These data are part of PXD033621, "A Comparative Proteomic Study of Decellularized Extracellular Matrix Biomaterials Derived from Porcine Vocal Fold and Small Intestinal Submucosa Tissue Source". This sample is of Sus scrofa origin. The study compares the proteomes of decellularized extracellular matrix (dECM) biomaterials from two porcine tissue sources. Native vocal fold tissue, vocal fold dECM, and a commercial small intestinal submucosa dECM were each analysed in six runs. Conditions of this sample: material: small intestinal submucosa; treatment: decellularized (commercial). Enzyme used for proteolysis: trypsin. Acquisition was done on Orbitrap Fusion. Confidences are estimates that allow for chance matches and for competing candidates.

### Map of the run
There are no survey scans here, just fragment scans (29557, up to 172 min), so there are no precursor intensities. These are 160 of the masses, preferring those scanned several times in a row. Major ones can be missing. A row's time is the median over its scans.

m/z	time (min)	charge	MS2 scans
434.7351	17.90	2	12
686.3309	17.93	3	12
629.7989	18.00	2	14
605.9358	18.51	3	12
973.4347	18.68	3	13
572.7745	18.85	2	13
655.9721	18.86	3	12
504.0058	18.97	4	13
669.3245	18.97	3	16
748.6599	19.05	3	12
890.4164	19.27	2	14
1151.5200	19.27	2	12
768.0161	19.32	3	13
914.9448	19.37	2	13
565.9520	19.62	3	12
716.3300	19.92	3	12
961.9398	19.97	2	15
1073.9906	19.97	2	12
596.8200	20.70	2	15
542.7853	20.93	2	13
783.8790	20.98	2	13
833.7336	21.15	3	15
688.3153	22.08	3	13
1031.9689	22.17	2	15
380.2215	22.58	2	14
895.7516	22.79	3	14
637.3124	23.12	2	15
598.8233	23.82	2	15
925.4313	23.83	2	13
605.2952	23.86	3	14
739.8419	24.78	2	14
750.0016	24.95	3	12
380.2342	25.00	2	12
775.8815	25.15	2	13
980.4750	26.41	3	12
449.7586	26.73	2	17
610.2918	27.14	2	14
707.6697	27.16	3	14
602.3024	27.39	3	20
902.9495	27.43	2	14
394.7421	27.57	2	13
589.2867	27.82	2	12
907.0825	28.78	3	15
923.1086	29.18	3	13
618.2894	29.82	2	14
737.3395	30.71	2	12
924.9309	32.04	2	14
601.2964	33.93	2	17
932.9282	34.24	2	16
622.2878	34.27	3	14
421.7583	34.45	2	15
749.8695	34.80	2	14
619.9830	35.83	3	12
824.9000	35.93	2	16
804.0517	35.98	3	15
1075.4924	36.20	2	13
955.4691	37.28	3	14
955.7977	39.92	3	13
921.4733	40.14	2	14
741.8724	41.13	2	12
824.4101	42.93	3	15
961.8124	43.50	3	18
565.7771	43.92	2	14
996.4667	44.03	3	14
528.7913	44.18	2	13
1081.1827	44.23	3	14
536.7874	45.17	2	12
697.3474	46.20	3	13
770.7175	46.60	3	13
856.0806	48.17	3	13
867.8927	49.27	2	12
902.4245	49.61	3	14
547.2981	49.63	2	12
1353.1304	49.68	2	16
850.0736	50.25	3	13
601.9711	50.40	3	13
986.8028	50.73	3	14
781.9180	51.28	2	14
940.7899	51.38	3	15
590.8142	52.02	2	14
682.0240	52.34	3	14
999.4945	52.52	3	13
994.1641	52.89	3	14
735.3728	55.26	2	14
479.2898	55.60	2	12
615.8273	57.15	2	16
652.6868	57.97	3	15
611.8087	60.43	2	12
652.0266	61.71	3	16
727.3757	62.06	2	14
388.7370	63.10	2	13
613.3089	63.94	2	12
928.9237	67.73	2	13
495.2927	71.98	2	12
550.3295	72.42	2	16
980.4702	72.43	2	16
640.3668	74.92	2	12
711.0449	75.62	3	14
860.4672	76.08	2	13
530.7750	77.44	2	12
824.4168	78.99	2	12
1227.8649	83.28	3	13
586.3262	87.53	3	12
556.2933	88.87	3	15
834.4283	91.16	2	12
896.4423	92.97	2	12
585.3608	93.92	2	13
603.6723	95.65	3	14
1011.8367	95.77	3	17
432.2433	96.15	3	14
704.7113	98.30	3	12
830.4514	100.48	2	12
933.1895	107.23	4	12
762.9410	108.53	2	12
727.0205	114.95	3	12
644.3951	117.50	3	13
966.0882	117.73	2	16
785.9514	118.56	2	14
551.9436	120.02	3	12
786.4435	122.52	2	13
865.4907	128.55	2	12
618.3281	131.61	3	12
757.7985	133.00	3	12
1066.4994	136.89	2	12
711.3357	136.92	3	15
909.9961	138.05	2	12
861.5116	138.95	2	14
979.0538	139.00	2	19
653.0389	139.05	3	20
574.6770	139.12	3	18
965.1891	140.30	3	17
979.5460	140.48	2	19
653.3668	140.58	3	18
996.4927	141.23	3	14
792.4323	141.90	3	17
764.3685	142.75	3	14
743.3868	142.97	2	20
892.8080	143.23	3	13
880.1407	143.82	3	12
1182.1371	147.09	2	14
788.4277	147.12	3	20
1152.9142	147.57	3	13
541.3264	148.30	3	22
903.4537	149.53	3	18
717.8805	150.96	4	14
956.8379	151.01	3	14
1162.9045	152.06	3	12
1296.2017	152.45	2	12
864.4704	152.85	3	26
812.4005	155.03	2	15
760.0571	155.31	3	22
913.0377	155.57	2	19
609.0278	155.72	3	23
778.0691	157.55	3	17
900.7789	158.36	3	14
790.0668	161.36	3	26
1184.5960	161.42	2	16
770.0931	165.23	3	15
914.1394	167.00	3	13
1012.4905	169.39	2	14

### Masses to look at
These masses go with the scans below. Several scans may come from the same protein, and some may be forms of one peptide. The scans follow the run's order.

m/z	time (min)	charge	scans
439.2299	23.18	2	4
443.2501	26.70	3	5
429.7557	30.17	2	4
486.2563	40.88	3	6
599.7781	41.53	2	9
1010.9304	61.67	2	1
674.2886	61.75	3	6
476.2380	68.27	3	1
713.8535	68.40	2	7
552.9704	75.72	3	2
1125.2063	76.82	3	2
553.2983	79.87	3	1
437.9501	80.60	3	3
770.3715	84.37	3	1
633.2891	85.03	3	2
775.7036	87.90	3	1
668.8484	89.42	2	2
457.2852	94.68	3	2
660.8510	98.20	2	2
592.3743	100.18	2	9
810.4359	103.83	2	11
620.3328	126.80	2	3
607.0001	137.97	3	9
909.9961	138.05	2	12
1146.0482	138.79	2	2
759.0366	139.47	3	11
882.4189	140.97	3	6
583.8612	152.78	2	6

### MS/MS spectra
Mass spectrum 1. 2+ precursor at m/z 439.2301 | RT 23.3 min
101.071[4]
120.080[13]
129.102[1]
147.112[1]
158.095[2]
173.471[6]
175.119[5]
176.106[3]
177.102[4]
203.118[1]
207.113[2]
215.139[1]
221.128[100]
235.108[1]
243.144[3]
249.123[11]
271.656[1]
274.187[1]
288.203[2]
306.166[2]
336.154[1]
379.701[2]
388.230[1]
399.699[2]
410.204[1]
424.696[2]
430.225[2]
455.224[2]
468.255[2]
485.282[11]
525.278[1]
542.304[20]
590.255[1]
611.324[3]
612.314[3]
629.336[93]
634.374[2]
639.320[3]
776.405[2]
What each peak is: y1 +R at 175.12 | y2 +V at 274.19 | y3 +N at 388.23 | y4 +P at 485.28 | y4(2+) at 243.14 | y5 +G at 542.30 | y5(2+) at 271.66 | y6 +S at 629.34 | y7 +F at 776.41 | b2 +TF at 249.12 | b3 +S at 336.15 | y4-17 at 468.26 | y5-17 at 525.28 | y6-18 at 611.32 | y6-17 at 612.31 | y6-18(2+) at 306.17 | y7-18(2+) at 379.70 | a2 at 221.13 | precursor-18(2+) at 430.23 | internal FS-28 at 207.11 | internal FS at 235.11 | Imm-F at 120.08
Top candidate: TFSGPNVR (99%)

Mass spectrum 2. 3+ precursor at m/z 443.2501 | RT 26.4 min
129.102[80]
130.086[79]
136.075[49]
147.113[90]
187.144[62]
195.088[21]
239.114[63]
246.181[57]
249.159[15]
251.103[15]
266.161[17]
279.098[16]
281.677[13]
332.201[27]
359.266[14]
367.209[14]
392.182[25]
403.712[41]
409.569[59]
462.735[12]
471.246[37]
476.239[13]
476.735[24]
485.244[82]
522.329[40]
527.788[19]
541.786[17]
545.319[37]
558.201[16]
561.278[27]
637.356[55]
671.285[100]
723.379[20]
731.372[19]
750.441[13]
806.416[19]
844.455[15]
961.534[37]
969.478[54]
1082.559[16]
What each peak is: y1 +K at 147.11 | y2 +V at 246.18 | y3 +I at 359.27 | y4 +Y at 522.33 | y5 +D at 637.36 | y6 +L at 750.44 | y8 +PN at 961.53 | y9(2+) +K at 545.32 | y10(3+) +H at 409.57 | b2 +TH at 239.11 | b3 +K at 367.21 | b7 at 806.42 | b7(2+) at 403.71 | b8 +Y at 969.48 | b8(2+) at 485.24 | b9 +I at 1082.56 | b9(2+) at 541.79 | y1-18 at 129.10 | y1-17 at 130.09 | b5-17 at 561.28 | b8-18(2+) at 476.24 | b8-17(2+) at 476.74 | internal DY-28 at 251.10 | internal HK at 266.16 | internal DY at 279.10 | internal LDY at 392.18 | Imm-Y at 136.08
Top candidate: THKPNLDYIVK (99%)

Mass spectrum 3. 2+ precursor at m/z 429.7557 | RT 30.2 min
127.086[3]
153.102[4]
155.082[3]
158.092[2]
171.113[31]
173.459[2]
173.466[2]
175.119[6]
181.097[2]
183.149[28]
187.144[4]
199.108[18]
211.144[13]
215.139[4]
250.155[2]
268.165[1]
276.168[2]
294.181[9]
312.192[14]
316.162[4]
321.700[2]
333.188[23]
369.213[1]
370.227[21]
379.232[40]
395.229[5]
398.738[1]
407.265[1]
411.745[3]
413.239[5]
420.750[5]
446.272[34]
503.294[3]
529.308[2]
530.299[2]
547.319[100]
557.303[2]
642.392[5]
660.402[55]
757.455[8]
What each peak is: y1 +R at 175.12 | y2 +T at 276.17 | y3 +G at 333.19 | y4 +I at 446.27 | y5 +T at 547.32 | y6 +L at 660.40 | y7 +P at 757.46 | y7(2+) at 379.23 | b2 +TP at 199.11 | b3 +L at 312.19 | b4 +T at 413.24 | y1-17 at 158.09 | y3-17 at 316.16 | y5-18 at 529.31 | y6-18 at 642.39 | y6-18(2+) at 321.70 | y7-18(2+) at 370.23 | b2-18 at 181.10 | b3-18 at 294.18 | b4-18 at 395.23 | a2 at 171.11 | precursor-18(2+) at 420.75 | internal PL-28 at 183.15 | internal LT-28 at 187.14 | internal PL at 211.14 | internal LT at 215.14
Top candidate: TPLTIGTR (99%)

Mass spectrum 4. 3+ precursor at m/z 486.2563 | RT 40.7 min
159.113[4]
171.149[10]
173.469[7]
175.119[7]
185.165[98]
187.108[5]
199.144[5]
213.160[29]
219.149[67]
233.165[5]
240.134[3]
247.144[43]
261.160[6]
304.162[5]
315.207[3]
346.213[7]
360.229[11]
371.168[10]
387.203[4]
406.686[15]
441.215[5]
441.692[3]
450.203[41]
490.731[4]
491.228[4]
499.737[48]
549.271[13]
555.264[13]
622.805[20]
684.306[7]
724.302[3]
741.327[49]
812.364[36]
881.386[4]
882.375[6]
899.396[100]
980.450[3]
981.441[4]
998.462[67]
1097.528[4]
What each peak is: y1 +R at 175.12 | y2 +E at 304.16 | y4 +NH at 555.26 | y5 +E at 684.31 | y6 +G at 741.33 | y6(2+) at 371.17 | y7 +A at 812.36 | y7(2+) at 406.69 | y8 +S at 899.40 | y8(2+) at 450.20 | y9 +V at 998.46 | y9(2+) at 499.74 | y10 +V at 1097.53 | y10(2+) at 549.27 | y11(2+) +F at 622.81 | b2 +VI at 213.16 | b3 +F at 360.23 | y6-17 at 724.30 | y8-18 at 881.39 | y8-17 at 882.38 | y8-17(2+) at 441.69 | y9-18 at 980.45 | y9-17 at 981.44 | y9-18(2+) at 490.73 | y9-17(2+) at 491.23 | a2 at 185.17 | internal VS-28 at 159.11 | internal VV-28 at 171.15 | internal VS at 187.11 | internal VV at 199.14 | internal FV-28 at 219.15 | internal IF-28 at 233.17 | internal FV at 247.14 | internal IF at 261.16 | internal FVV at 346.21
Top candidate: VIFVVSAGENHER (99%)

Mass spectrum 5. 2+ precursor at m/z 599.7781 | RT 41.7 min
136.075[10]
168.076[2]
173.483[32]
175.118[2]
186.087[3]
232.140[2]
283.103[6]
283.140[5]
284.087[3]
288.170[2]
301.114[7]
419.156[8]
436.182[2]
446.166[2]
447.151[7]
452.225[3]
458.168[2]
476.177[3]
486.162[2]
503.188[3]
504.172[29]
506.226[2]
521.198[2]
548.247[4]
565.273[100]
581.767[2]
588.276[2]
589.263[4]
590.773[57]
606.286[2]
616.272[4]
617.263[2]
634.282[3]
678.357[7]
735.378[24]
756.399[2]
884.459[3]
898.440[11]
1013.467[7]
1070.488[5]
What each peak is: y1 +R at 175.12 | y2 +G at 232.14 | y4 +GY at 452.23 | y5 +P[Oxidation] at 565.27 | y5(2+) at 283.14 | y6 +I at 678.36 | y7 +G at 735.38 | y8 +Y at 898.44 | y9 +D at 1013.47 | y10 +G at 1070.49 | b2 +QG at 186.09 | b3 +D at 301.11 | b5 +YG at 521.20 | b6 +I at 634.28 | y5-17 at 548.25 | b2-18 at 168.08 | b3-18 at 283.10 | b3-17 at 284.09 | b4-18 at 446.17 | b4-17 at 447.15 | b5-18 at 503.19 | b5-17 at 504.17 | b6-18 at 616.27 | a6 at 606.29 | precursor-18(2+) at 590.77 | Imm-Y at 136.08
Top candidate: QGDYGIP[Oxidation]GYGR (90%)

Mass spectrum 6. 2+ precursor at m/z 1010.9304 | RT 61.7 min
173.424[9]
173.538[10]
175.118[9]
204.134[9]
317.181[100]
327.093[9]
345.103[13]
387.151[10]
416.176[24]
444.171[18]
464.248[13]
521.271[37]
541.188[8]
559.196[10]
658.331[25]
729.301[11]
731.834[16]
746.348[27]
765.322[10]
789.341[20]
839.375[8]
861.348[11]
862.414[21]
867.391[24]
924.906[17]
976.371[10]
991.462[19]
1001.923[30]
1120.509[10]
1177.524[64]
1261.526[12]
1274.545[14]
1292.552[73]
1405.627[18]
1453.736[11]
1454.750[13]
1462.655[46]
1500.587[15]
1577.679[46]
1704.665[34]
What each peak is: y2 +GK at 204.13 | y3 +P[Oxidation] at 317.18 | y4 +F at 464.25 | y5 +G at 521.27 | y6 +H at 658.33 | y8 +GF at 862.41 | y9 +E at 991.46 | y10 +E at 1120.51 | y11 +G at 1177.52 | y12 +D at 1292.55 | y13 +L at 1405.63 | y14 +G at 1462.66 | y14(2+) at 731.83 | y15 +D at 1577.68 | y15(2+) at 789.34 | y17(2+) +GV at 867.39 | y18(2+) +D at 924.91 | b4 at 345.10 | b5 +V at 444.17 | b6 +D at 559.20 | b8 +GL at 729.30 | b15 at 1500.59 | b17 +GF at 1704.67 | y12-18 at 1274.55 | b4-18 at 327.09 | b6-18 at 541.19 | a5 at 416.18 | precursor-18(2+) at 1001.92 | internal DDGV at 387.15
Top candidate: GDDGVDGLDGEEGFHGFP[Oxidation]GK (90%)

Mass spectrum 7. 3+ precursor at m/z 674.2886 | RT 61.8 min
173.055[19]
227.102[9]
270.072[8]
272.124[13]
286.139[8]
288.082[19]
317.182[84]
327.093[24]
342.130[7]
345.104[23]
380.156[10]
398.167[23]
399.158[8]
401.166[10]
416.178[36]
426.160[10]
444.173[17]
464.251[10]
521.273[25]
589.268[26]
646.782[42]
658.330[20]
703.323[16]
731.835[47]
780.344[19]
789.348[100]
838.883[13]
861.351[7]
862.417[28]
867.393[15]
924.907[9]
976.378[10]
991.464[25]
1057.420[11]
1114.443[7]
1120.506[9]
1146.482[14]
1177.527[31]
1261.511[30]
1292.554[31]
Same neutral mass as scan 6, in a different charge state and at about the same time. The peaks in common include that scan's y9, y10, y11, y12, y14(2+), y15(2+), y17(2+) and y18(2+).
What each peak is: y3 +P[Oxidation]GK at 317.18 | y4 +F at 464.25 | y5 +G at 521.27 | y6 +H at 658.33 | y8 +GF at 862.42 | y9 +E at 991.46 | y10 +E at 1120.51 | y11 +G at 1177.53 | y11(2+) at 589.27 | y12 +D at 1292.55 | y12(2+) at 646.78 | y13(2+) +L at 703.32 | y14(2+) +G at 731.84 | y15(2+) +D at 789.35 | y16(2+) +V at 838.88 | y17(2+) +G at 867.39 | y18(2+) +D at 924.91 | b2 +GD at 173.06 | b3 +D at 288.08 | b4 +G at 345.10 | b5 +V at 444.17 | y15-18(2+) at 780.34 | b3-18 at 270.07 | b4-18 at 327.09 | b5-18 at 426.16 | a5 at 416.18 | internal DGV at 272.12 | internal DGL at 286.14 | internal DGLD at 401.17
Top candidate: GDDGVDGLDGEEGFHGFP[Oxidation]GK (75%); alternatively anything else (25%)

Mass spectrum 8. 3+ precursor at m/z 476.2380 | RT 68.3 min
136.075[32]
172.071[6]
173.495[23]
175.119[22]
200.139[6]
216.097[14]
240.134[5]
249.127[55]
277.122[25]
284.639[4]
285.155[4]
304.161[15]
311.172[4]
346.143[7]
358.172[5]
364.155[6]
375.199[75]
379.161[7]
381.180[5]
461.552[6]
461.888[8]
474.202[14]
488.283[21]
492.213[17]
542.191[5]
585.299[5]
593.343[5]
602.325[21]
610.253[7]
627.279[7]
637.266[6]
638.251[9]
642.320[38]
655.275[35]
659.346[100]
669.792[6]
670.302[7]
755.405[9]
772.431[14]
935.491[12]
What each peak is: y1 +R at 175.12 | y2 +E at 304.16 | y3 +A at 375.20 | y4 +I at 488.28 | y5 +N at 602.33 | y6 +G at 659.35 | y7 +L at 772.43 | y8 +Y at 935.49 | b2 +M[Dioxidation]L at 277.12 | b3 +S at 364.16 | b4 +Q at 492.21 | b5 +Y at 655.28 | y3-17 at 358.17 | y5-17 at 585.30 | y6-17 at 642.32 | y7-17 at 755.41 | b3-18 at 346.14 | b4-18 at 474.20 | b5-18 at 637.27 | b5-17 at 638.25 | a2 at 249.13 | a5 at 627.28 | internal GN at 172.07 | internal SQ at 216.10 | internal LGN at 285.16 | internal SQY at 379.16 | Imm-Y at 136.08
Top candidate: M[Dioxidation]LSQYLGNIAER (90%)

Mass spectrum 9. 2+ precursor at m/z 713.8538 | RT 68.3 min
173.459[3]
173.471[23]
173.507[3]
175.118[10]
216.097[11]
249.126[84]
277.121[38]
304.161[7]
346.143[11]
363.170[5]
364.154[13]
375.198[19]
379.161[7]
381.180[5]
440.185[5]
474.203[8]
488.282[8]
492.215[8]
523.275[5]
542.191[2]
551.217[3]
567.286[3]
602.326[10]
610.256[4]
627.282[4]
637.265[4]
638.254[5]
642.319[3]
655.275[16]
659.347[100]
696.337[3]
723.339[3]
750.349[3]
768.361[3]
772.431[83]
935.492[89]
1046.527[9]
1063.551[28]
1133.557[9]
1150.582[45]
Same neutral mass as scan 8, in a different charge state and at about the same time. Shared peaks include that scan's y1, y2, y3, y4, y5, y6, y7 and y8.
What each peak is: y1 +R at 175.12 | y2 +E at 304.16 | y3 +A at 375.20 | y4 +I at 488.28 | y5 +N at 602.33 | y6 +G at 659.35 | y7 +L at 772.43 | y8 +Y at 935.49 | y9 +Q at 1063.55 | y10 +S at 1150.58 | b2 +M[Dioxidation]L at 277.12 | b3 +S at 364.15 | b4 +Q at 492.22 | b5 +Y at 655.28 | b6 +L at 768.36 | y6-17 at 642.32 | y9-17 at 1046.53 | y9-18(2+) at 523.28 | y10-17 at 1133.56 | y10-17(2+) at 567.29 | b3-18 at 346.14 | b4-18 at 474.20 | b5-18 at 637.27 | b5-17 at 638.25 | b6-18 at 750.35 | a2 at 249.13 | a5 at 627.28 | internal SQ at 216.10 | internal SQY at 379.16
Top candidate: M[Dioxidation]LSQYLGNIAER (85%); alternatively anything else (15%)

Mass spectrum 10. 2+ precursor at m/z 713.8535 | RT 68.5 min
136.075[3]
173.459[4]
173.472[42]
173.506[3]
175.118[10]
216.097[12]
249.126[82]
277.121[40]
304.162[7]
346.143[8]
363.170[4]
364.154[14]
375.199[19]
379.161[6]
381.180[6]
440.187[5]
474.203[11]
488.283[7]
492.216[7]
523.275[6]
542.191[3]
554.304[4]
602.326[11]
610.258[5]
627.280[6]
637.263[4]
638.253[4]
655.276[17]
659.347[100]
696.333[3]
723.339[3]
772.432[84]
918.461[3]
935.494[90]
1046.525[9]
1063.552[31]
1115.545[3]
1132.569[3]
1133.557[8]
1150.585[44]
Same neutral mass as scan 8, in a different charge state and at about the same time. Shared peaks include scan 8's y1, y2, y3, y4, y5, y6, y7 and y8.
What each peak is: y1 +R at 175.12 | y2 +E at 304.16 | y3 +A at 375.20 | y4 +I at 488.28 | y5 +N at 602.33 | y6 +G at 659.35 | y7 +L at 772.43 | y8 +Y at 935.49 | y9 +Q at 1063.55 | y10 +S at 1150.59 | b2 +M[Dioxidation]L at 277.12 | b3 +S at 364.15 | b4 +Q at 492.22 | b5 +Y at 655.28 | y8-17 at 918.46 | y9-17 at 1046.53 | y9-18(2+) at 523.28 | y10-18 at 1132.57 | y10-17 at 1133.56 | b3-18 at 346.14 | b4-18 at 474.20 | b5-18 at 637.26 | b5-17 at 638.25 | a2 at 249.13 | a5 at 627.28 | internal SQ at 216.10 | internal SQY at 379.16 | Imm-Y at 136.08
Top candidate: M[Dioxidation]LSQYLGNIAER (85%); alternatively anything else (15%)

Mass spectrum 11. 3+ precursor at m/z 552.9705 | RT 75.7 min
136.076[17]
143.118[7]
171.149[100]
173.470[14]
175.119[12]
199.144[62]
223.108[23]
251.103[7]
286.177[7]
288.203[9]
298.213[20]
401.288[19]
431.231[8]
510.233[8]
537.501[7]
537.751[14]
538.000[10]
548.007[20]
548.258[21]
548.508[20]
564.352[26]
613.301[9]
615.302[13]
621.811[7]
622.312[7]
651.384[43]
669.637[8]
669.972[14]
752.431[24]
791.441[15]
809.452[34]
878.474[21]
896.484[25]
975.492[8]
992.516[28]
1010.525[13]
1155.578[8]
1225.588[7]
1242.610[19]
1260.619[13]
What each peak is: y1 +R at 175.12 | y2 +I at 288.20 | y3 +L at 401.29 | y4 +Y at 564.35 | y5 +S at 651.38 | y6 +T at 752.43 | y7 +G at 809.45 | y8 +S at 896.48 | y9 +N at 1010.53 | y11 +SY at 1260.62 | b2 +VV at 199.14 | b3 +V at 298.21 | y7-18 at 791.44 | y8-18 at 878.47 | y9-18 at 992.52 | y10-18 at 1155.58 | y11-18 at 1242.61 | y11-18(2+) at 621.81 | a2 at 171.15 | internal SY-28 at 223.11 | internal SY at 251.10 | internal VVS at 286.18 | Imm-Y at 136.08 | y11-18(2+) iso1 at 622.31
Top candidate: VVVVSYNSGTSYLIR (99%)

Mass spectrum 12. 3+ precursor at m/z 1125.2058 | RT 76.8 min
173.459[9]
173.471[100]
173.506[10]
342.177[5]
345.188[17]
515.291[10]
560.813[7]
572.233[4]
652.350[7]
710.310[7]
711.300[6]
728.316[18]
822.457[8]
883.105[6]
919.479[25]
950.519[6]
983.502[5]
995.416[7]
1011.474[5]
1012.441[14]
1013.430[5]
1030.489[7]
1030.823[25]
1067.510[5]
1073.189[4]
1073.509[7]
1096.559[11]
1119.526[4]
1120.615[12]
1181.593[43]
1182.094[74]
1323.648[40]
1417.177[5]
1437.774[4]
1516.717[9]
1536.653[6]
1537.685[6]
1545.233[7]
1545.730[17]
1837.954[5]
What each peak is: y3 +P[Oxidation]GR at 345.19 | y5 +GL at 515.29 | y6 +H at 652.35 | y8 +GL at 822.46 | y9 +Q at 950.52 | y11 +GL at 1120.62 | y11(2+) at 560.81 | y18 at 1837.95 | y18(2+) at 919.48 | y20(2+) +GA at 983.50 | y22(2+) +PE at 1096.56 | y24(2+) +P[Oxidation]G at 1181.59 | y27(2+) +P[Oxidation]GN at 1323.65 | y31(2+) at 1516.72 | y32(2+) +G at 1545.23 | y32(3+) at 1030.49 | b4 at 342.18 | b8 at 728.32 | b11 +P[Oxidation]GN at 1012.44 | b17 at 1536.65 | b8-18 at 710.31 | b8-17 at 711.30 | b11-17 at 995.42 | precursor-17(3+) at 1119.53 | y32(3+) iso1 at 1030.82 | y24(2+) iso1 at 1182.09 | y32(2+) iso1 at 1545.73
Top candidate: GVQGP[Oxidation]SGEP[Oxidation]GNP[Oxidation]GPEGAP[Oxidation]GTEGFIGLQGLHGLP[Oxidation]GR (35%); alternatively anything else (65%)

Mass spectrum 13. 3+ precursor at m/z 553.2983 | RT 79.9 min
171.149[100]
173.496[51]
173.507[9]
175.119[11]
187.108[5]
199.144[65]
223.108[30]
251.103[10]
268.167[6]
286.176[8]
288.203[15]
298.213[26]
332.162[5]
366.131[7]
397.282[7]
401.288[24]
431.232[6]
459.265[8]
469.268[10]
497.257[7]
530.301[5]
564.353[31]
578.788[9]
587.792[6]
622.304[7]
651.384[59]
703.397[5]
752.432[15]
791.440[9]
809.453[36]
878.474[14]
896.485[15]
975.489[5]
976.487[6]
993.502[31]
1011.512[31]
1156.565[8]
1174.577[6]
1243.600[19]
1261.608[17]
Compared with scan 11, this peptide measures about 0.98 Da heavier. Recurring here: that scan's y1, y2, y3, y4, y5, y6, y7 and y8. Moved by the same mass: that scan's y9 to 1011.51, y11 to 1261.61.
What each peak is: y1 +R at 175.12 | y2 +I at 288.20 | y3 +L at 401.29 | y4 +Y at 564.35 | y5 +S at 651.38 | y6 +T at 752.43 | y7 +G at 809.45 | y8 +S at 896.49 | y9 +N[Deamidated] at 1011.51 | y10 +Y at 1174.58 | y10(2+) at 587.79 | y11 +S at 1261.61 | b2 +VV at 199.14 | b3 +V at 298.21 | b4 +V at 397.28 | y7-18 at 791.44 | y8-18 at 878.47 | y9-18 at 993.50 | y9-18(2+) at 497.26 | y10-18 at 1156.57 | y10-18(2+) at 578.79 | y11-18 at 1243.60 | y11-18(2+) at 622.30 | a2 at 171.15 | internal VS at 187.11 | internal SY-28 at 223.11 | internal SY at 251.10 | internal VVS-18 at 268.17 | internal VVS at 286.18 | internal SYN[Deamidated] at 366.13
Top candidate: VVVVSYN[Deamidated]SGTSYLIR (99%)

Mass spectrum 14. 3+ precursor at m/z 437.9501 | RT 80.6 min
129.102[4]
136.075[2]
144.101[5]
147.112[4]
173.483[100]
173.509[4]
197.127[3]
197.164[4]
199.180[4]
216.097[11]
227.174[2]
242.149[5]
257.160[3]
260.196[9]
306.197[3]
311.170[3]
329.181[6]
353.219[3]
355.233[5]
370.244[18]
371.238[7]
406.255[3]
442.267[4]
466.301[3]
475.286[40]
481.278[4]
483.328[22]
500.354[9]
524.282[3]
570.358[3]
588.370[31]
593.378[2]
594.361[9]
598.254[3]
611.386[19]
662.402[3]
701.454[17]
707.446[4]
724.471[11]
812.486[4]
What each peak is: y1 +K at 147.11 | y2 +I at 260.20 | y4 +SQ at 475.29 | y5 +L at 588.37 | y6 +L at 701.45 | b2 +KQ at 257.16 | b3 +L at 370.24 | b4 +L at 483.33 | b5 +Q at 611.39 | b5(2+) at 306.20 | b6 +L at 724.47 | y1-18 at 129.10 | y5-18 at 570.36 | y7-17 at 812.49 | y7-18(2+) at 406.26 | b3-17 at 353.22 | b4-17 at 466.30 | b5-18 at 593.38 | b5-17 at 594.36 | b6-17 at 707.45 | internal LL-28 at 199.18 | internal SQ at 216.10 | internal LL at 227.17 | internal QL at 242.15 | internal LSQ-18 at 311.17 | internal LSQ at 329.18 | internal QLL at 355.23 | internal QLLS at 442.27
Top candidate: KQLLQLLSQIK (99%)

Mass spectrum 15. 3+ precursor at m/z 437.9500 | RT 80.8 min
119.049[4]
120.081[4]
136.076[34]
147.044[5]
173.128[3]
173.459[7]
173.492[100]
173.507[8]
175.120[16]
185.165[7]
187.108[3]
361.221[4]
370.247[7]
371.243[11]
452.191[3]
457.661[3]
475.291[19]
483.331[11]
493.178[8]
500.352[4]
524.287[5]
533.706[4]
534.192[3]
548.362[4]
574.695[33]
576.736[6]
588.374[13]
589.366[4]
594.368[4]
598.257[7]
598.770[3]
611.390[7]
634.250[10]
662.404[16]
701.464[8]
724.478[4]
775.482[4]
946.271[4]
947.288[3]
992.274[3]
The same precursor as scan 14 and at about the same time. The peaks in common include scan 14's b3, b4, b5, b6, y4, y5 and y6.
What each peak is: y4 at 475.29 | y5 +L at 588.37 | y6 +L at 701.46 | b3 +KQL at 370.25 | b4 +L at 483.33 | b5 +Q at 611.39 | b6 +L at 724.48 | b2-18(2+) at 120.08 | b5-17 at 594.37
Top candidate: KQLLQLLSQIK (99%)

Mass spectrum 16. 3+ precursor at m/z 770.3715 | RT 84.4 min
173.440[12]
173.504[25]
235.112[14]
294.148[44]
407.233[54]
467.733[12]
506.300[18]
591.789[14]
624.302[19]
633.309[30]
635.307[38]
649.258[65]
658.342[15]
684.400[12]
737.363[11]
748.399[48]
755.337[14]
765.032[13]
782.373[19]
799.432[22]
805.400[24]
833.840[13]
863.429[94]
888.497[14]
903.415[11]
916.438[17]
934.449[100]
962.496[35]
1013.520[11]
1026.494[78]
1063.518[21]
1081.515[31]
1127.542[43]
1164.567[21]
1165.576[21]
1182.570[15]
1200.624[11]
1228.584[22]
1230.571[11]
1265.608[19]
What each peak is: y2 +M[Oxidation]K at 294.15 | y3 +L at 407.23 | y4 +V at 506.30 | y6 +NQ at 748.40 | y7 +D at 863.43 | y8 +Y at 1026.49 | y9 +T at 1127.54 | y10 +T at 1228.58 | b6 at 658.34 | b7 +F at 805.40 | b8 +E at 934.45 | b8(2+) at 467.73 | b9 +F at 1081.52 | b10 +T at 1182.57 | b10(2+) at 591.79 | y6-64 at 684.40 | y7-64 at 799.43 | y8-64 at 962.50 | b8-18 at 916.44 | b9-18 at 1063.52 | b10-18 at 1164.57 | b11-18 at 1265.61 | b11-18(2+) at 633.31 | b10-18 iso1 at 1165.58
Top candidate: DAIKTEFEFTTYDNQVLM[Oxidation]K (99%)

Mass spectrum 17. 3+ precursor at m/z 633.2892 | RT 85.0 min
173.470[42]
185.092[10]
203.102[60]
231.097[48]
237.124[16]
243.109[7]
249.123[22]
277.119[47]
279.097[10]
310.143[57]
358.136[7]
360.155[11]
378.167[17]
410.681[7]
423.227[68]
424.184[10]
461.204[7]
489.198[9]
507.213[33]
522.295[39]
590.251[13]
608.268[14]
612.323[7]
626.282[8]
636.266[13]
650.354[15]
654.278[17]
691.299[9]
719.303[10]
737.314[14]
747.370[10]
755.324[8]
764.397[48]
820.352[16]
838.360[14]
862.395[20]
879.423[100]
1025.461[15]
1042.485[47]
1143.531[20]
What each peak is: y2 +M[Dioxidation]K at 310.14 | y3 +L at 423.23 | y4 +V at 522.30 | y5 +Q at 650.35 | y6 +N at 764.40 | y7 +D at 879.42 | y8 +Y at 1042.49 | y9 +T at 1143.53 | b2 +TE at 231.10 | b3 +F at 378.17 | b4 +E at 507.21 | b5 +F at 654.28 | b6 +T at 755.32 | y6-17 at 747.37 | y7-17 at 862.40 | y8-17 at 1025.46 | b3-18 at 360.16 | b4-18 at 489.20 | b5-18 at 636.27 | b6-18 at 737.31 | b7-18 at 838.36 | a2 at 203.10 | a5 at 626.28 | internal NQ at 243.11 | internal FT at 249.12 | internal EF at 277.12 | internal YD at 279.10 | internal DNQ at 358.14 | internal FEF at 424.18
Top candidate: TEFEFTTYDNQVLM[Dioxidation]K (90%)

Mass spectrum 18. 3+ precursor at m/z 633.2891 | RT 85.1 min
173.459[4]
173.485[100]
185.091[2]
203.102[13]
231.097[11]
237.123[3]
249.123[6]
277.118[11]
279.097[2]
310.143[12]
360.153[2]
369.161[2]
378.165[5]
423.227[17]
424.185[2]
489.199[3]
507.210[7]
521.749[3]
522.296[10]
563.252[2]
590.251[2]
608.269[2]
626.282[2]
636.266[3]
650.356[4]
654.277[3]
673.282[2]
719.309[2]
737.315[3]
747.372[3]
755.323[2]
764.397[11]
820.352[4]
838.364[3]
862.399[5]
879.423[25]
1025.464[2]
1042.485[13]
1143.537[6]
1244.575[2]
Same precursor as scan 17 and at about the same time. The peaks in common include scan 17's y2, y3, y4, y5, y6, y7, y8 and y9.
What each peak is: y2 +M[Dioxidation]K at 310.14 | y3 +L at 423.23 | y4 +V at 522.30 | y5 +Q at 650.36 | y6 +N at 764.40 | y7 +D at 879.42 | y8 +Y at 1042.49 | y8(2+) at 521.75 | y9 +T at 1143.54 | y10 +T at 1244.58 | b2 +TE at 231.10 | b3 +F at 378.17 | b4 +E at 507.21 | b5 +F at 654.28 | b6 +T at 755.32 | y6-17 at 747.37 | y7-17 at 862.40 | y8-17 at 1025.46 | b3-18 at 360.15 | b4-18 at 489.20 | b5-18 at 636.27 | b6-18 at 737.32 | b7-18 at 838.36 | a2 at 203.10 | a5 at 626.28 | internal FT at 249.12 | internal EF at 277.12 | internal YD at 279.10 | internal FEF at 424.19
Top candidate: TEFEFTTYDNQVLM[Dioxidation]K (90%)

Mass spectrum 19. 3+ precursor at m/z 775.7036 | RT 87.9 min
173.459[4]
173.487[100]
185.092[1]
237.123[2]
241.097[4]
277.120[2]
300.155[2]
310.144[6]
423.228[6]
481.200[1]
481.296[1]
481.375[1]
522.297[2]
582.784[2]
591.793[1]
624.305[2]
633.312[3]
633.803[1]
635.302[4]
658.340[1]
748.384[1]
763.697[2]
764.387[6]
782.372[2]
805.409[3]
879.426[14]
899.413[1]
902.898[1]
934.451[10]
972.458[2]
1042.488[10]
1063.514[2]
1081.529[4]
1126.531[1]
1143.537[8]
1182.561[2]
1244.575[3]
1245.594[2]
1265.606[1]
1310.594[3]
Relative to scan 17, the neutral mass is about 427.24 Da heavier. Recurring here: that scan's y2, y3, y4, y7, y8 and y9. Shifted by that mass: scan 17's b2 to 658.34 (b6 here), b3 to 805.41 (b7 here), b4 to 934.45 (b8 here), b5 to 1081.53 (b9 here), b6 to 1182.56 (b10 here).
What each peak is: y2 +M[Dioxidation]K at 310.14 | y3 +L at 423.23 | y4 +V at 522.30 | y7 +DNQ at 879.43 | y8 +Y at 1042.49 | y9 +T at 1143.54 | y10 +T at 1244.58 | b3 +DAI at 300.16 | b6 +KTE at 658.34 | b7 +F at 805.41 | b8 +E at 934.45 | b9 +F at 1081.53 | b10 +T at 1182.56 | b10(2+) at 591.79 | b9-18 at 1063.51 | b10-18(2+) at 582.78 | b11-18 at 1265.61 | b11-18(2+) at 633.31 | b11-17(2+) at 633.80
Top candidate: DAIKTEFEFTTYDNQVLM[Dioxidation]K (90%)

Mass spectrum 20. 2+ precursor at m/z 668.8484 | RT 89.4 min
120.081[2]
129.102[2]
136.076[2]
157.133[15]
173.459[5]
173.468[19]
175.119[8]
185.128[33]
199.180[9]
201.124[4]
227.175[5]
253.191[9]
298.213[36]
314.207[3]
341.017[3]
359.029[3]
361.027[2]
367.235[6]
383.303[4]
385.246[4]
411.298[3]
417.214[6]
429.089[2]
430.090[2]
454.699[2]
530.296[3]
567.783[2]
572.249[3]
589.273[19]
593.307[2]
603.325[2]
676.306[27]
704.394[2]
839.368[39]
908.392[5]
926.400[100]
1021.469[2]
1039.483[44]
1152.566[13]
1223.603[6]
What each peak is: y1 +R at 175.12 | y4 +PW[Oxidation]D at 589.27 | y5 +S at 676.31 | y6 +Y at 839.37 | y7 +S at 926.40 | y8 +L at 1039.48 | y9 +L at 1152.57 | y10 +A at 1223.60 | b2 +IA at 185.13 | b3 +L at 298.21 | b4 +L at 411.30 | y4-17 at 572.25 | y7-18 at 908.39 | y7-18(2+) at 454.70 | y8-18 at 1021.47 | y9-18(2+) at 567.78 | a2 at 157.13 | a4 at 383.30 | internal LL-28 at 199.18 | internal LS at 201.12 | internal LL at 227.18 | internal LLS at 314.21 | internal ALLS at 385.25 | Imm-Y at 136.08
Top candidate: IALLSYSPW[Oxidation]DR (40%); alternatively IALLSYSP[Oxidation]WDR (35%); alternatively anything else (25%)
Too few site-determining ions to place the modification firmly.

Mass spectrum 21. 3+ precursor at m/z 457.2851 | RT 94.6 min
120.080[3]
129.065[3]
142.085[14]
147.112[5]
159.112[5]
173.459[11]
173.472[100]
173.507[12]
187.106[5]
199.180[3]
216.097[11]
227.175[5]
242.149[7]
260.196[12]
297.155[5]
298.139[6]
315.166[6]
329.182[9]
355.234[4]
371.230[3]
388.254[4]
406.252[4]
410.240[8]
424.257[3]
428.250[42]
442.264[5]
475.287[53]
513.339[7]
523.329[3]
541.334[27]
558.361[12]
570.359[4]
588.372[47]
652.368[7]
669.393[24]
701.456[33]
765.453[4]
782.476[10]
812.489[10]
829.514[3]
Relative to scan 14, this peptide measures about 58.01 Da heavier. Shared peaks include scan 14's y1, y2, y4, y5 and y6. Shifted by that mass: scan 14's b2 to 315.17, b3 to 428.25, b4 to 541.33, b5 to 669.39, b6 to 782.48.
What each peak is: y1 +K at 147.11 | y2 +I at 260.20 | y3 +Q at 388.25 | y4 +S at 475.29 | y5 +L at 588.37 | y6 +L at 701.46 | y7 +Q at 829.51 | b2 +K[Carboxymethyl]Q at 315.17 | b3 +L at 428.25 | b4 +L at 541.33 | b5 +Q at 669.39 | b6 +L at 782.48 | y3-17 at 371.23 | y5-18 at 570.36 | y7-17 at 812.49 | y7-18(2+) at 406.25 | b2-18 at 297.16 | b2-17 at 298.14 | b3-18 at 410.24 | b4-18 at 523.33 | b5-17 at 652.37 | b6-17 at 765.45 | a1 at 159.11 | a4 at 513.34 | internal LL-28 at 199.18 | internal SQ at 216.10 | internal LL at 227.18 | internal QL at 242.15 | internal LSQ at 329.18 | internal QLL at 355.23 | internal QLLS at 442.26
Top candidate: K[Carboxymethyl]QLLQLLSQIK (75%); alternatively anything else (25%)

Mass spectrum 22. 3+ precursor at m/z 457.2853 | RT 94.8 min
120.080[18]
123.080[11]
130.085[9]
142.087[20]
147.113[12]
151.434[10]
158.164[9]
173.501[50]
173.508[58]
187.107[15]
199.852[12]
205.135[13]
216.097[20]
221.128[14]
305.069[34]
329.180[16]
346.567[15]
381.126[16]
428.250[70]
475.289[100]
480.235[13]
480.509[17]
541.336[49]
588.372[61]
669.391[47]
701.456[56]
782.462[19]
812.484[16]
Compared with scan 14, this peptide measures about 58.01 Da heavier. Recurring here: scan 14's y1, y4, y5 and y6. Moved by the same mass: scan 14's b3 to 428.25, b4 to 541.34, b5 to 669.39.
What each peak is: y1 +K at 147.11 | y4 +SQI at 475.29 | y5 +L at 588.37 | y6 +L at 701.46 | b3 +K[Carboxymethyl]QL at 428.25 | b4 +L at 541.34 | b5 +Q at 669.39 | y1-17 at 130.09 | y7-17 at 812.48 | internal SQ at 216.10 | internal LSQ at 329.18
Top candidate: K[Carboxymethyl]QLLQLLSQIK (75%); alternatively anything else (25%)

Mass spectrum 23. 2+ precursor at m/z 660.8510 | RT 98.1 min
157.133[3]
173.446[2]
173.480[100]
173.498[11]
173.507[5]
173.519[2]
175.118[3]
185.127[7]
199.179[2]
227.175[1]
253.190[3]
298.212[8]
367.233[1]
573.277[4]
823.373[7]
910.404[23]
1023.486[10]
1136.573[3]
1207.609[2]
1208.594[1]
What each peak is: y1 +R at 175.12 | y4 +PWD at 573.28 | y6 +YS at 823.37 | y7 +S at 910.40 | y8 +L at 1023.49 | y9 +L at 1136.57 | y10 +A at 1207.61 | b2 +IA at 185.13 | b3 +L at 298.21 | a2 at 157.13
Top candidate: IALLSYSPWDR (99%)

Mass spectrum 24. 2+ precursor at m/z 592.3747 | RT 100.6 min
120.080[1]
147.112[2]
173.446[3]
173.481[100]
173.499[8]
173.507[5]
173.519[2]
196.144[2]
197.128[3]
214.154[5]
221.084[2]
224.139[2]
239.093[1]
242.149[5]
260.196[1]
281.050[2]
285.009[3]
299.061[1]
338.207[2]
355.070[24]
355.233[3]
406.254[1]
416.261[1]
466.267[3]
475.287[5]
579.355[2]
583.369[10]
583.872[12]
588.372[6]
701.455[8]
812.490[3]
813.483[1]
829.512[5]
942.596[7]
Against scan 15, the neutral mass is about 128.09 Da lighter. The peaks in common include scan 15's y4, y5 and y6. Moved by the same mass: scan 15's b3 to 242.15 (b2 here), b4 to 355.23 (b3 here).
What each peak is: y1 +K at 147.11 | y2 +I at 260.20 | y4 +SQ at 475.29 | y5 +L at 588.37 | y6 +L at 701.46 | y7 +Q at 829.51 | y8 +L at 942.60 | b2 +QL at 242.15 | b3 +L at 355.23 | y7-17 at 812.49 | y7-18(2+) at 406.25 | b2-18 at 224.14 | b3-17 at 338.21 | b4-17 at 466.27 | b5-17 at 579.36 | a2 at 214.15 | precursor-18(2+) at 583.37 | precursor-18(2+) iso1 at 583.87
Top candidate: QLLQLLSQIK (99%)

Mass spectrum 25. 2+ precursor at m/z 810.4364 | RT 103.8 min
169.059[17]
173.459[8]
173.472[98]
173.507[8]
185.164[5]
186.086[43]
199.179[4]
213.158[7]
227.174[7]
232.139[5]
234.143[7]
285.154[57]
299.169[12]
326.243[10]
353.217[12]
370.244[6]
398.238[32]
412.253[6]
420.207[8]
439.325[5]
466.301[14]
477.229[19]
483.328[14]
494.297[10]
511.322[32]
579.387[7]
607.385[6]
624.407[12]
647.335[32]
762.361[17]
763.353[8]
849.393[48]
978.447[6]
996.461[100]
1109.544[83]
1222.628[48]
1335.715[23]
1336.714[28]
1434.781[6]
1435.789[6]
What each peak is: y2 +SK at 234.14 | y4 +GE at 420.21 | y5 +G at 477.23 | y7 +GL at 647.34 | y8 +D at 762.36 | y9 +S at 849.39 | y10 +F at 996.46 | y11 +I at 1109.54 | y12 +L at 1222.63 | y13 +L at 1335.72 | y14 +V at 1434.78 | b2 +GQ at 186.09 | b3 +V at 285.15 | b4 +L at 398.24 | b5 +L at 511.32 | b6 +I at 624.41 | y10-18 at 978.45 | b2-17 at 169.06 | b5-17 at 494.30 | b6-17 at 607.39 | a4 at 370.24 | a5 at 483.33 | internal VL-28 at 185.16 | internal LL-28 at 199.18 | internal VL at 213.16 | internal LL at 227.17 | internal VLL at 326.24 | internal VLLI at 439.33 | y13 iso1 at 1336.71 | y14 iso1 at 1435.79
Top candidate: GQVLLIFSDGLGGESK (99%)

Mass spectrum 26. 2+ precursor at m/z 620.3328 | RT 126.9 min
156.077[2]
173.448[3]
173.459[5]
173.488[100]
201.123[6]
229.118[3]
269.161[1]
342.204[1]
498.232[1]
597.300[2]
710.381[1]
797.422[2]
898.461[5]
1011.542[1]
What each peak is: y1 +H at 156.08 | y2 +L at 269.16 | y4 +ND at 498.23 | y5 +V at 597.30 | y6 +I at 710.38 | y7 +S at 797.42 | y8 +T at 898.46 | y9 +I at 1011.54 | b2 +DI at 229.12 | b3 +I at 342.20 | a2 at 201.12
Top candidate: DIITSIVNDLH (99%)

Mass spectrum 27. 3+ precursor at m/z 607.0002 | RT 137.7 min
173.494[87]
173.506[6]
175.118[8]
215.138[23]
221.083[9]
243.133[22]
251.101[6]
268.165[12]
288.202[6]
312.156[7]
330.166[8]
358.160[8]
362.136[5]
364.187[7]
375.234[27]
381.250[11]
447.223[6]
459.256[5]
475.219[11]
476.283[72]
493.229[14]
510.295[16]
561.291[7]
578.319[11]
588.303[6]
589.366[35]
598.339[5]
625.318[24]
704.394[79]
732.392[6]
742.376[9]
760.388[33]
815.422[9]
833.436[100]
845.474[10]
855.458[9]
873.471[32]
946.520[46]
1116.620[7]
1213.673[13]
What each peak is: y1 +R at 175.12 | y2 +I at 288.20 | y3 +S at 375.23 | y4 +T at 476.28 | y5 +I at 589.37 | y6 +D at 704.39 | y7 +E at 833.44 | y8 +L at 946.52 | y10 +GI at 1116.62 | y11 +P at 1213.67 | b2 +LE at 243.13 | b3 +S at 330.17 | b4 +Y at 493.23 | b7 +LPG at 760.39 | b8 +I at 873.47 | y4-17 at 459.26 | y7-18 at 815.42 | y11-18(2+) at 598.34 | b3-18 at 312.16 | b4-18 at 475.22 | b5-18 at 588.30 | b7-18 at 742.38 | b8-18 at 855.46 | a2 at 215.14 | a7 at 732.39 | a8 at 845.47 | internal SY at 251.10 | internal LPG at 268.17 | internal LED at 358.16 | internal SYL at 364.19 | internal LPGI at 381.25 | internal PGILE at 510.30 | internal PGILED at 625.32
Top candidate: LESYLPGILEDITSIR (99%)

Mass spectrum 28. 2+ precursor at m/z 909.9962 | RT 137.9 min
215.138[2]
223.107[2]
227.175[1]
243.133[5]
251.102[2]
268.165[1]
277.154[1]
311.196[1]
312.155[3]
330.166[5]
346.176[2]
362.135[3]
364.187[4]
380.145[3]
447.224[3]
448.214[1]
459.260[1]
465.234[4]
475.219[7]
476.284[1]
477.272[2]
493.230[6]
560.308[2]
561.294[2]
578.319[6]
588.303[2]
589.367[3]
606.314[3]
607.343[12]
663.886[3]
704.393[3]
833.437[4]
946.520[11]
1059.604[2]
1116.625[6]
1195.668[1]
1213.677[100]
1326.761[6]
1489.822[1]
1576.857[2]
Same neutral mass as scan 27, in a different charge state and at about the same time. The peaks in common include that scan's b4, y4, y5, y6, y7, y8, y10 and y11.
What each peak is: y4 at 476.28 | y5 +I at 589.37 | y6 +D at 704.39 | y7 +E at 833.44 | y8 +L at 946.52 | y9 +I at 1059.60 | y10 +G at 1116.63 | y11 +P at 1213.68 | y11(2+) at 607.34 | y12 +L at 1326.76 | y12(2+) at 663.89 | y13 +Y at 1489.82 | y14 +S at 1576.86 | b2 +LE at 243.13 | b3 +S at 330.17 | b4 +Y at 493.23 | b5 +L at 606.31 | y4-17 at 459.26 | y11-18 at 1195.67 | b3-18 at 312.16 | b4-18 at 475.22 | b5-18 at 588.30 | a2 at 215.14 | a4 at 465.23 | a5 at 578.32 | internal SY-28 at 223.11 | internal IL at 227.18 | internal SY at 251.10 | internal LPG at 268.17 | internal YL at 277.15 | internal SYL-18 at 346.18 | internal ESY-18 at 362.14 | internal SYL at 364.19 | internal ESY at 380.15
Top candidate: LESYLPGILEDITSIR (99%)

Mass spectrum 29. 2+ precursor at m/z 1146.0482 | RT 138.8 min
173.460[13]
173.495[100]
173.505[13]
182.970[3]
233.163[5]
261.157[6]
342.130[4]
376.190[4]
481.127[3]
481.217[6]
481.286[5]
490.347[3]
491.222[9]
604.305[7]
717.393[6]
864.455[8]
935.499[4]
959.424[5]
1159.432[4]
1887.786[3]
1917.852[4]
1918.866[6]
What each peak is: y3 +NSR at 376.19 | y4 +D at 491.22 | y5 +L at 604.31 | y6 +L at 717.39 | y7 +F at 864.46 | y8 +A at 935.50 | y16 at 1917.85 | y16(2+) at 959.42 | b2 +IF at 261.16 | a2 at 233.16 | y16 iso1 at 1918.87
Top candidate: IFLP[Oxidation]EDTYM[Oxidation]DVAFLLDNSR (35%); alternatively anything else (65%)

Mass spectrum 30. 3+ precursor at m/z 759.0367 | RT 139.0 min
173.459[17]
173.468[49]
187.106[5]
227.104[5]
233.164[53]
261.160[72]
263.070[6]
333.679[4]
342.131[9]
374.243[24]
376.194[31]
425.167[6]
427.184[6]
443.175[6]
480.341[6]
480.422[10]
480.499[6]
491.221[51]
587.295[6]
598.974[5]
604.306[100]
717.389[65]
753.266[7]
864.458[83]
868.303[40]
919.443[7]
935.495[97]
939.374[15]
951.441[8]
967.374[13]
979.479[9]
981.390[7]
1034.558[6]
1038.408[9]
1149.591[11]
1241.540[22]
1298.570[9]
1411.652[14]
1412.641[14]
What each peak is: y3 +NSR at 376.19 | y4 +D at 491.22 | y5 +L at 604.31 | y6 +L at 717.39 | y7 +F at 864.46 | y8 +A at 935.50 | y9 +V at 1034.56 | y10 +D at 1149.59 | y16(2+) at 951.44 | b2 +IF at 261.16 | b3 +L at 374.24 | b8 at 979.48 | b10 +M[Oxidation]D at 1241.54 | b12 +VA at 1411.65 | a2 at 233.16 | internal PE at 227.10 | internal M[Oxidation]D at 263.07 | internal PED at 342.13 | internal PEDT at 443.18
Top candidate: IFLPEDTYM[Oxidation]DVAFLLDNSR (99%)

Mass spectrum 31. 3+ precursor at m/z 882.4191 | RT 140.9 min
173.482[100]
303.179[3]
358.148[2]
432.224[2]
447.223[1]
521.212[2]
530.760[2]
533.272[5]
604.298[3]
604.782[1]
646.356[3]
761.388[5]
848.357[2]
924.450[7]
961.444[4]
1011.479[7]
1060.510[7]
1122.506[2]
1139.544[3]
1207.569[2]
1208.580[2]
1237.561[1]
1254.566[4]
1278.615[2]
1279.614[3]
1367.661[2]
What each peak is: y2 +QR at 303.18 | y3 +E at 432.22 | y4 +T at 533.27 | y5 +I at 646.36 | y6 +D at 761.39 | y7 +Y at 924.45 | y8 +S at 1011.48 | y9 +Q at 1139.54 | y10 +D at 1254.57 | y11 +L at 1367.66 | b3 +C[Carboxymethyl]PV at 358.15 | b4 +Y at 521.21 | b7 +PTE at 848.36 | b8 +L at 961.44 | b9 +V at 1060.51 | b10 +F at 1207.57 | b11 +A at 1278.62 | y9-17 at 1122.51 | y10-17 at 1237.56 | b10 iso1 at 1208.58 | b11 iso1 at 1279.61
Top candidate: C[Carboxymethyl]PVYPTELVFALDQSYDITEQR (99%)

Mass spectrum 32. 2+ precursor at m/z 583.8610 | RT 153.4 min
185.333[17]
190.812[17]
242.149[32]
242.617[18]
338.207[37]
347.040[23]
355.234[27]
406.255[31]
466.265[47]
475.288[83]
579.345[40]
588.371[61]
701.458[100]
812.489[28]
Relative to scan 24, the neutral mass is about 17.03 Da lighter. Recurring here: that scan's y4, y5 and y6. Shifted by that mass: scan 24's b3 to 338.21.
What each peak is: y4 at 475.29 | y5 +L at 588.37 | y6 +L at 701.46 | b3 +[Gln->pyro-Glu]-QLL at 338.21 | b4 +Q at 466.27 | b5 +L at 579.35 | y7-17 at 812.49 | y7-18(2+) at 406.26 | internal LQ at 242.15 | internal LLQ at 355.23
Top candidate: [Gln->pyro-Glu]-QLLQLLSQIK (90%)

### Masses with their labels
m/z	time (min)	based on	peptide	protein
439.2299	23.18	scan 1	TFSGPNVR	COL6A5
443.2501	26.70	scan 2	THKPNLDYIVK	COL6A5
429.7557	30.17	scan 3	TPLTIGTR	COL6A5
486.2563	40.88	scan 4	VIFVVSAGENHER	COL6A5
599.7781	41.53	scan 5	QGDYGIP[Oxidation]GYGR	COL6A5
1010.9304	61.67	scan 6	GDDGVDGLDGEEGFHGFP[Oxidation]GK	COL6A5
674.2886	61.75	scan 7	GDDGVDGLDGEEGFHGFP[Oxidation]GK (uncertain)	COL6A5, if the peptide is right
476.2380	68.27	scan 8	M[Dioxidation]LSQYLGNIAER	COL6A5
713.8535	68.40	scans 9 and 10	M[Dioxidation]LSQYLGNIAER	COL6A5
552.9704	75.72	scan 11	VVVVSYNSGTSYLIR	COL6A5
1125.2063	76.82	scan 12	GVQGP[Oxidation]SGEP[Oxidation]GNP[Oxidation]GPEGAP[Oxidation]GTEGFIGLQGLHGLP[Oxidation]GR (only a guess)	COL6A5, if the peptide is right
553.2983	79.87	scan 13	VVVVSYN[Deamidated]SGTSYLIR	COL6A5
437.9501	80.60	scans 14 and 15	KQLLQLLSQIK	COL6A5
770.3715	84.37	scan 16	DAIKTEFEFTTYDNQVLM[Oxidation]K	COL6A5
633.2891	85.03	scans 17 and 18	TEFEFTTYDNQVLM[Dioxidation]K	COL6A5
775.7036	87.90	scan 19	DAIKTEFEFTTYDNQVLM[Dioxidation]K	COL6A5
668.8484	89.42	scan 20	IALLSYSPW[Oxidation]DR (only a guess)	COL6A5, if the peptide is right
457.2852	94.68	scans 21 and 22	K[Carboxymethyl]QLLQLLSQIK (uncertain)	COL6A5, if the peptide is right
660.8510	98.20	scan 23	IALLSYSPWDR	COL6A5
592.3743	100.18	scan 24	QLLQLLSQIK	COL6A5
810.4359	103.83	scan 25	GQVLLIFSDGLGGESK	COL6A5
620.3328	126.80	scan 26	DIITSIVNDLH	COL6A5
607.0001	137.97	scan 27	LESYLPGILEDITSIR	COL6A5
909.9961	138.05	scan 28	LESYLPGILEDITSIR	COL6A5
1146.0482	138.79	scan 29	IFLP[Oxidation]EDTYM[Oxidation]DVAFLLDNSR (only a guess)	COL6A5, if the peptide is right
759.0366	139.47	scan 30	IFLPEDTYM[Oxidation]DVAFLLDNSR	COL6A5
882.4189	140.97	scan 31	C[Carboxymethyl]PVYPTELVFALDQSYDITEQR	COL6A5
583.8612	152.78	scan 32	[Gln->pyro-Glu]-QLLQLLSQIK	COL6A5

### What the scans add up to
- Scans 1, 2, 3, 4, 5, 6, 8, 9, 10, 11, 13, 14, 15, 16, 17, 18, 19, 23, 24, 25, 26, 27, 28, 30, 31 and 32: 18 peptides of Collagen alpha-5(VI) chain (COL6A5, A0A8D1H7U8). These scans cover residues 1210-1225, 1295-1310, 1354-1361, 1366-1377, 1457-1476, 1643-1653, 1745-1766, 1772-1782, 1794-1808, 1816-1826, 1851-1858, 1948-1966, 2002-2012, 2016-2034, 2073-2085 and 2134-2144 of its 2593 residues. Scans 7, 12, 20, 21, 22 and 29 may belong here too.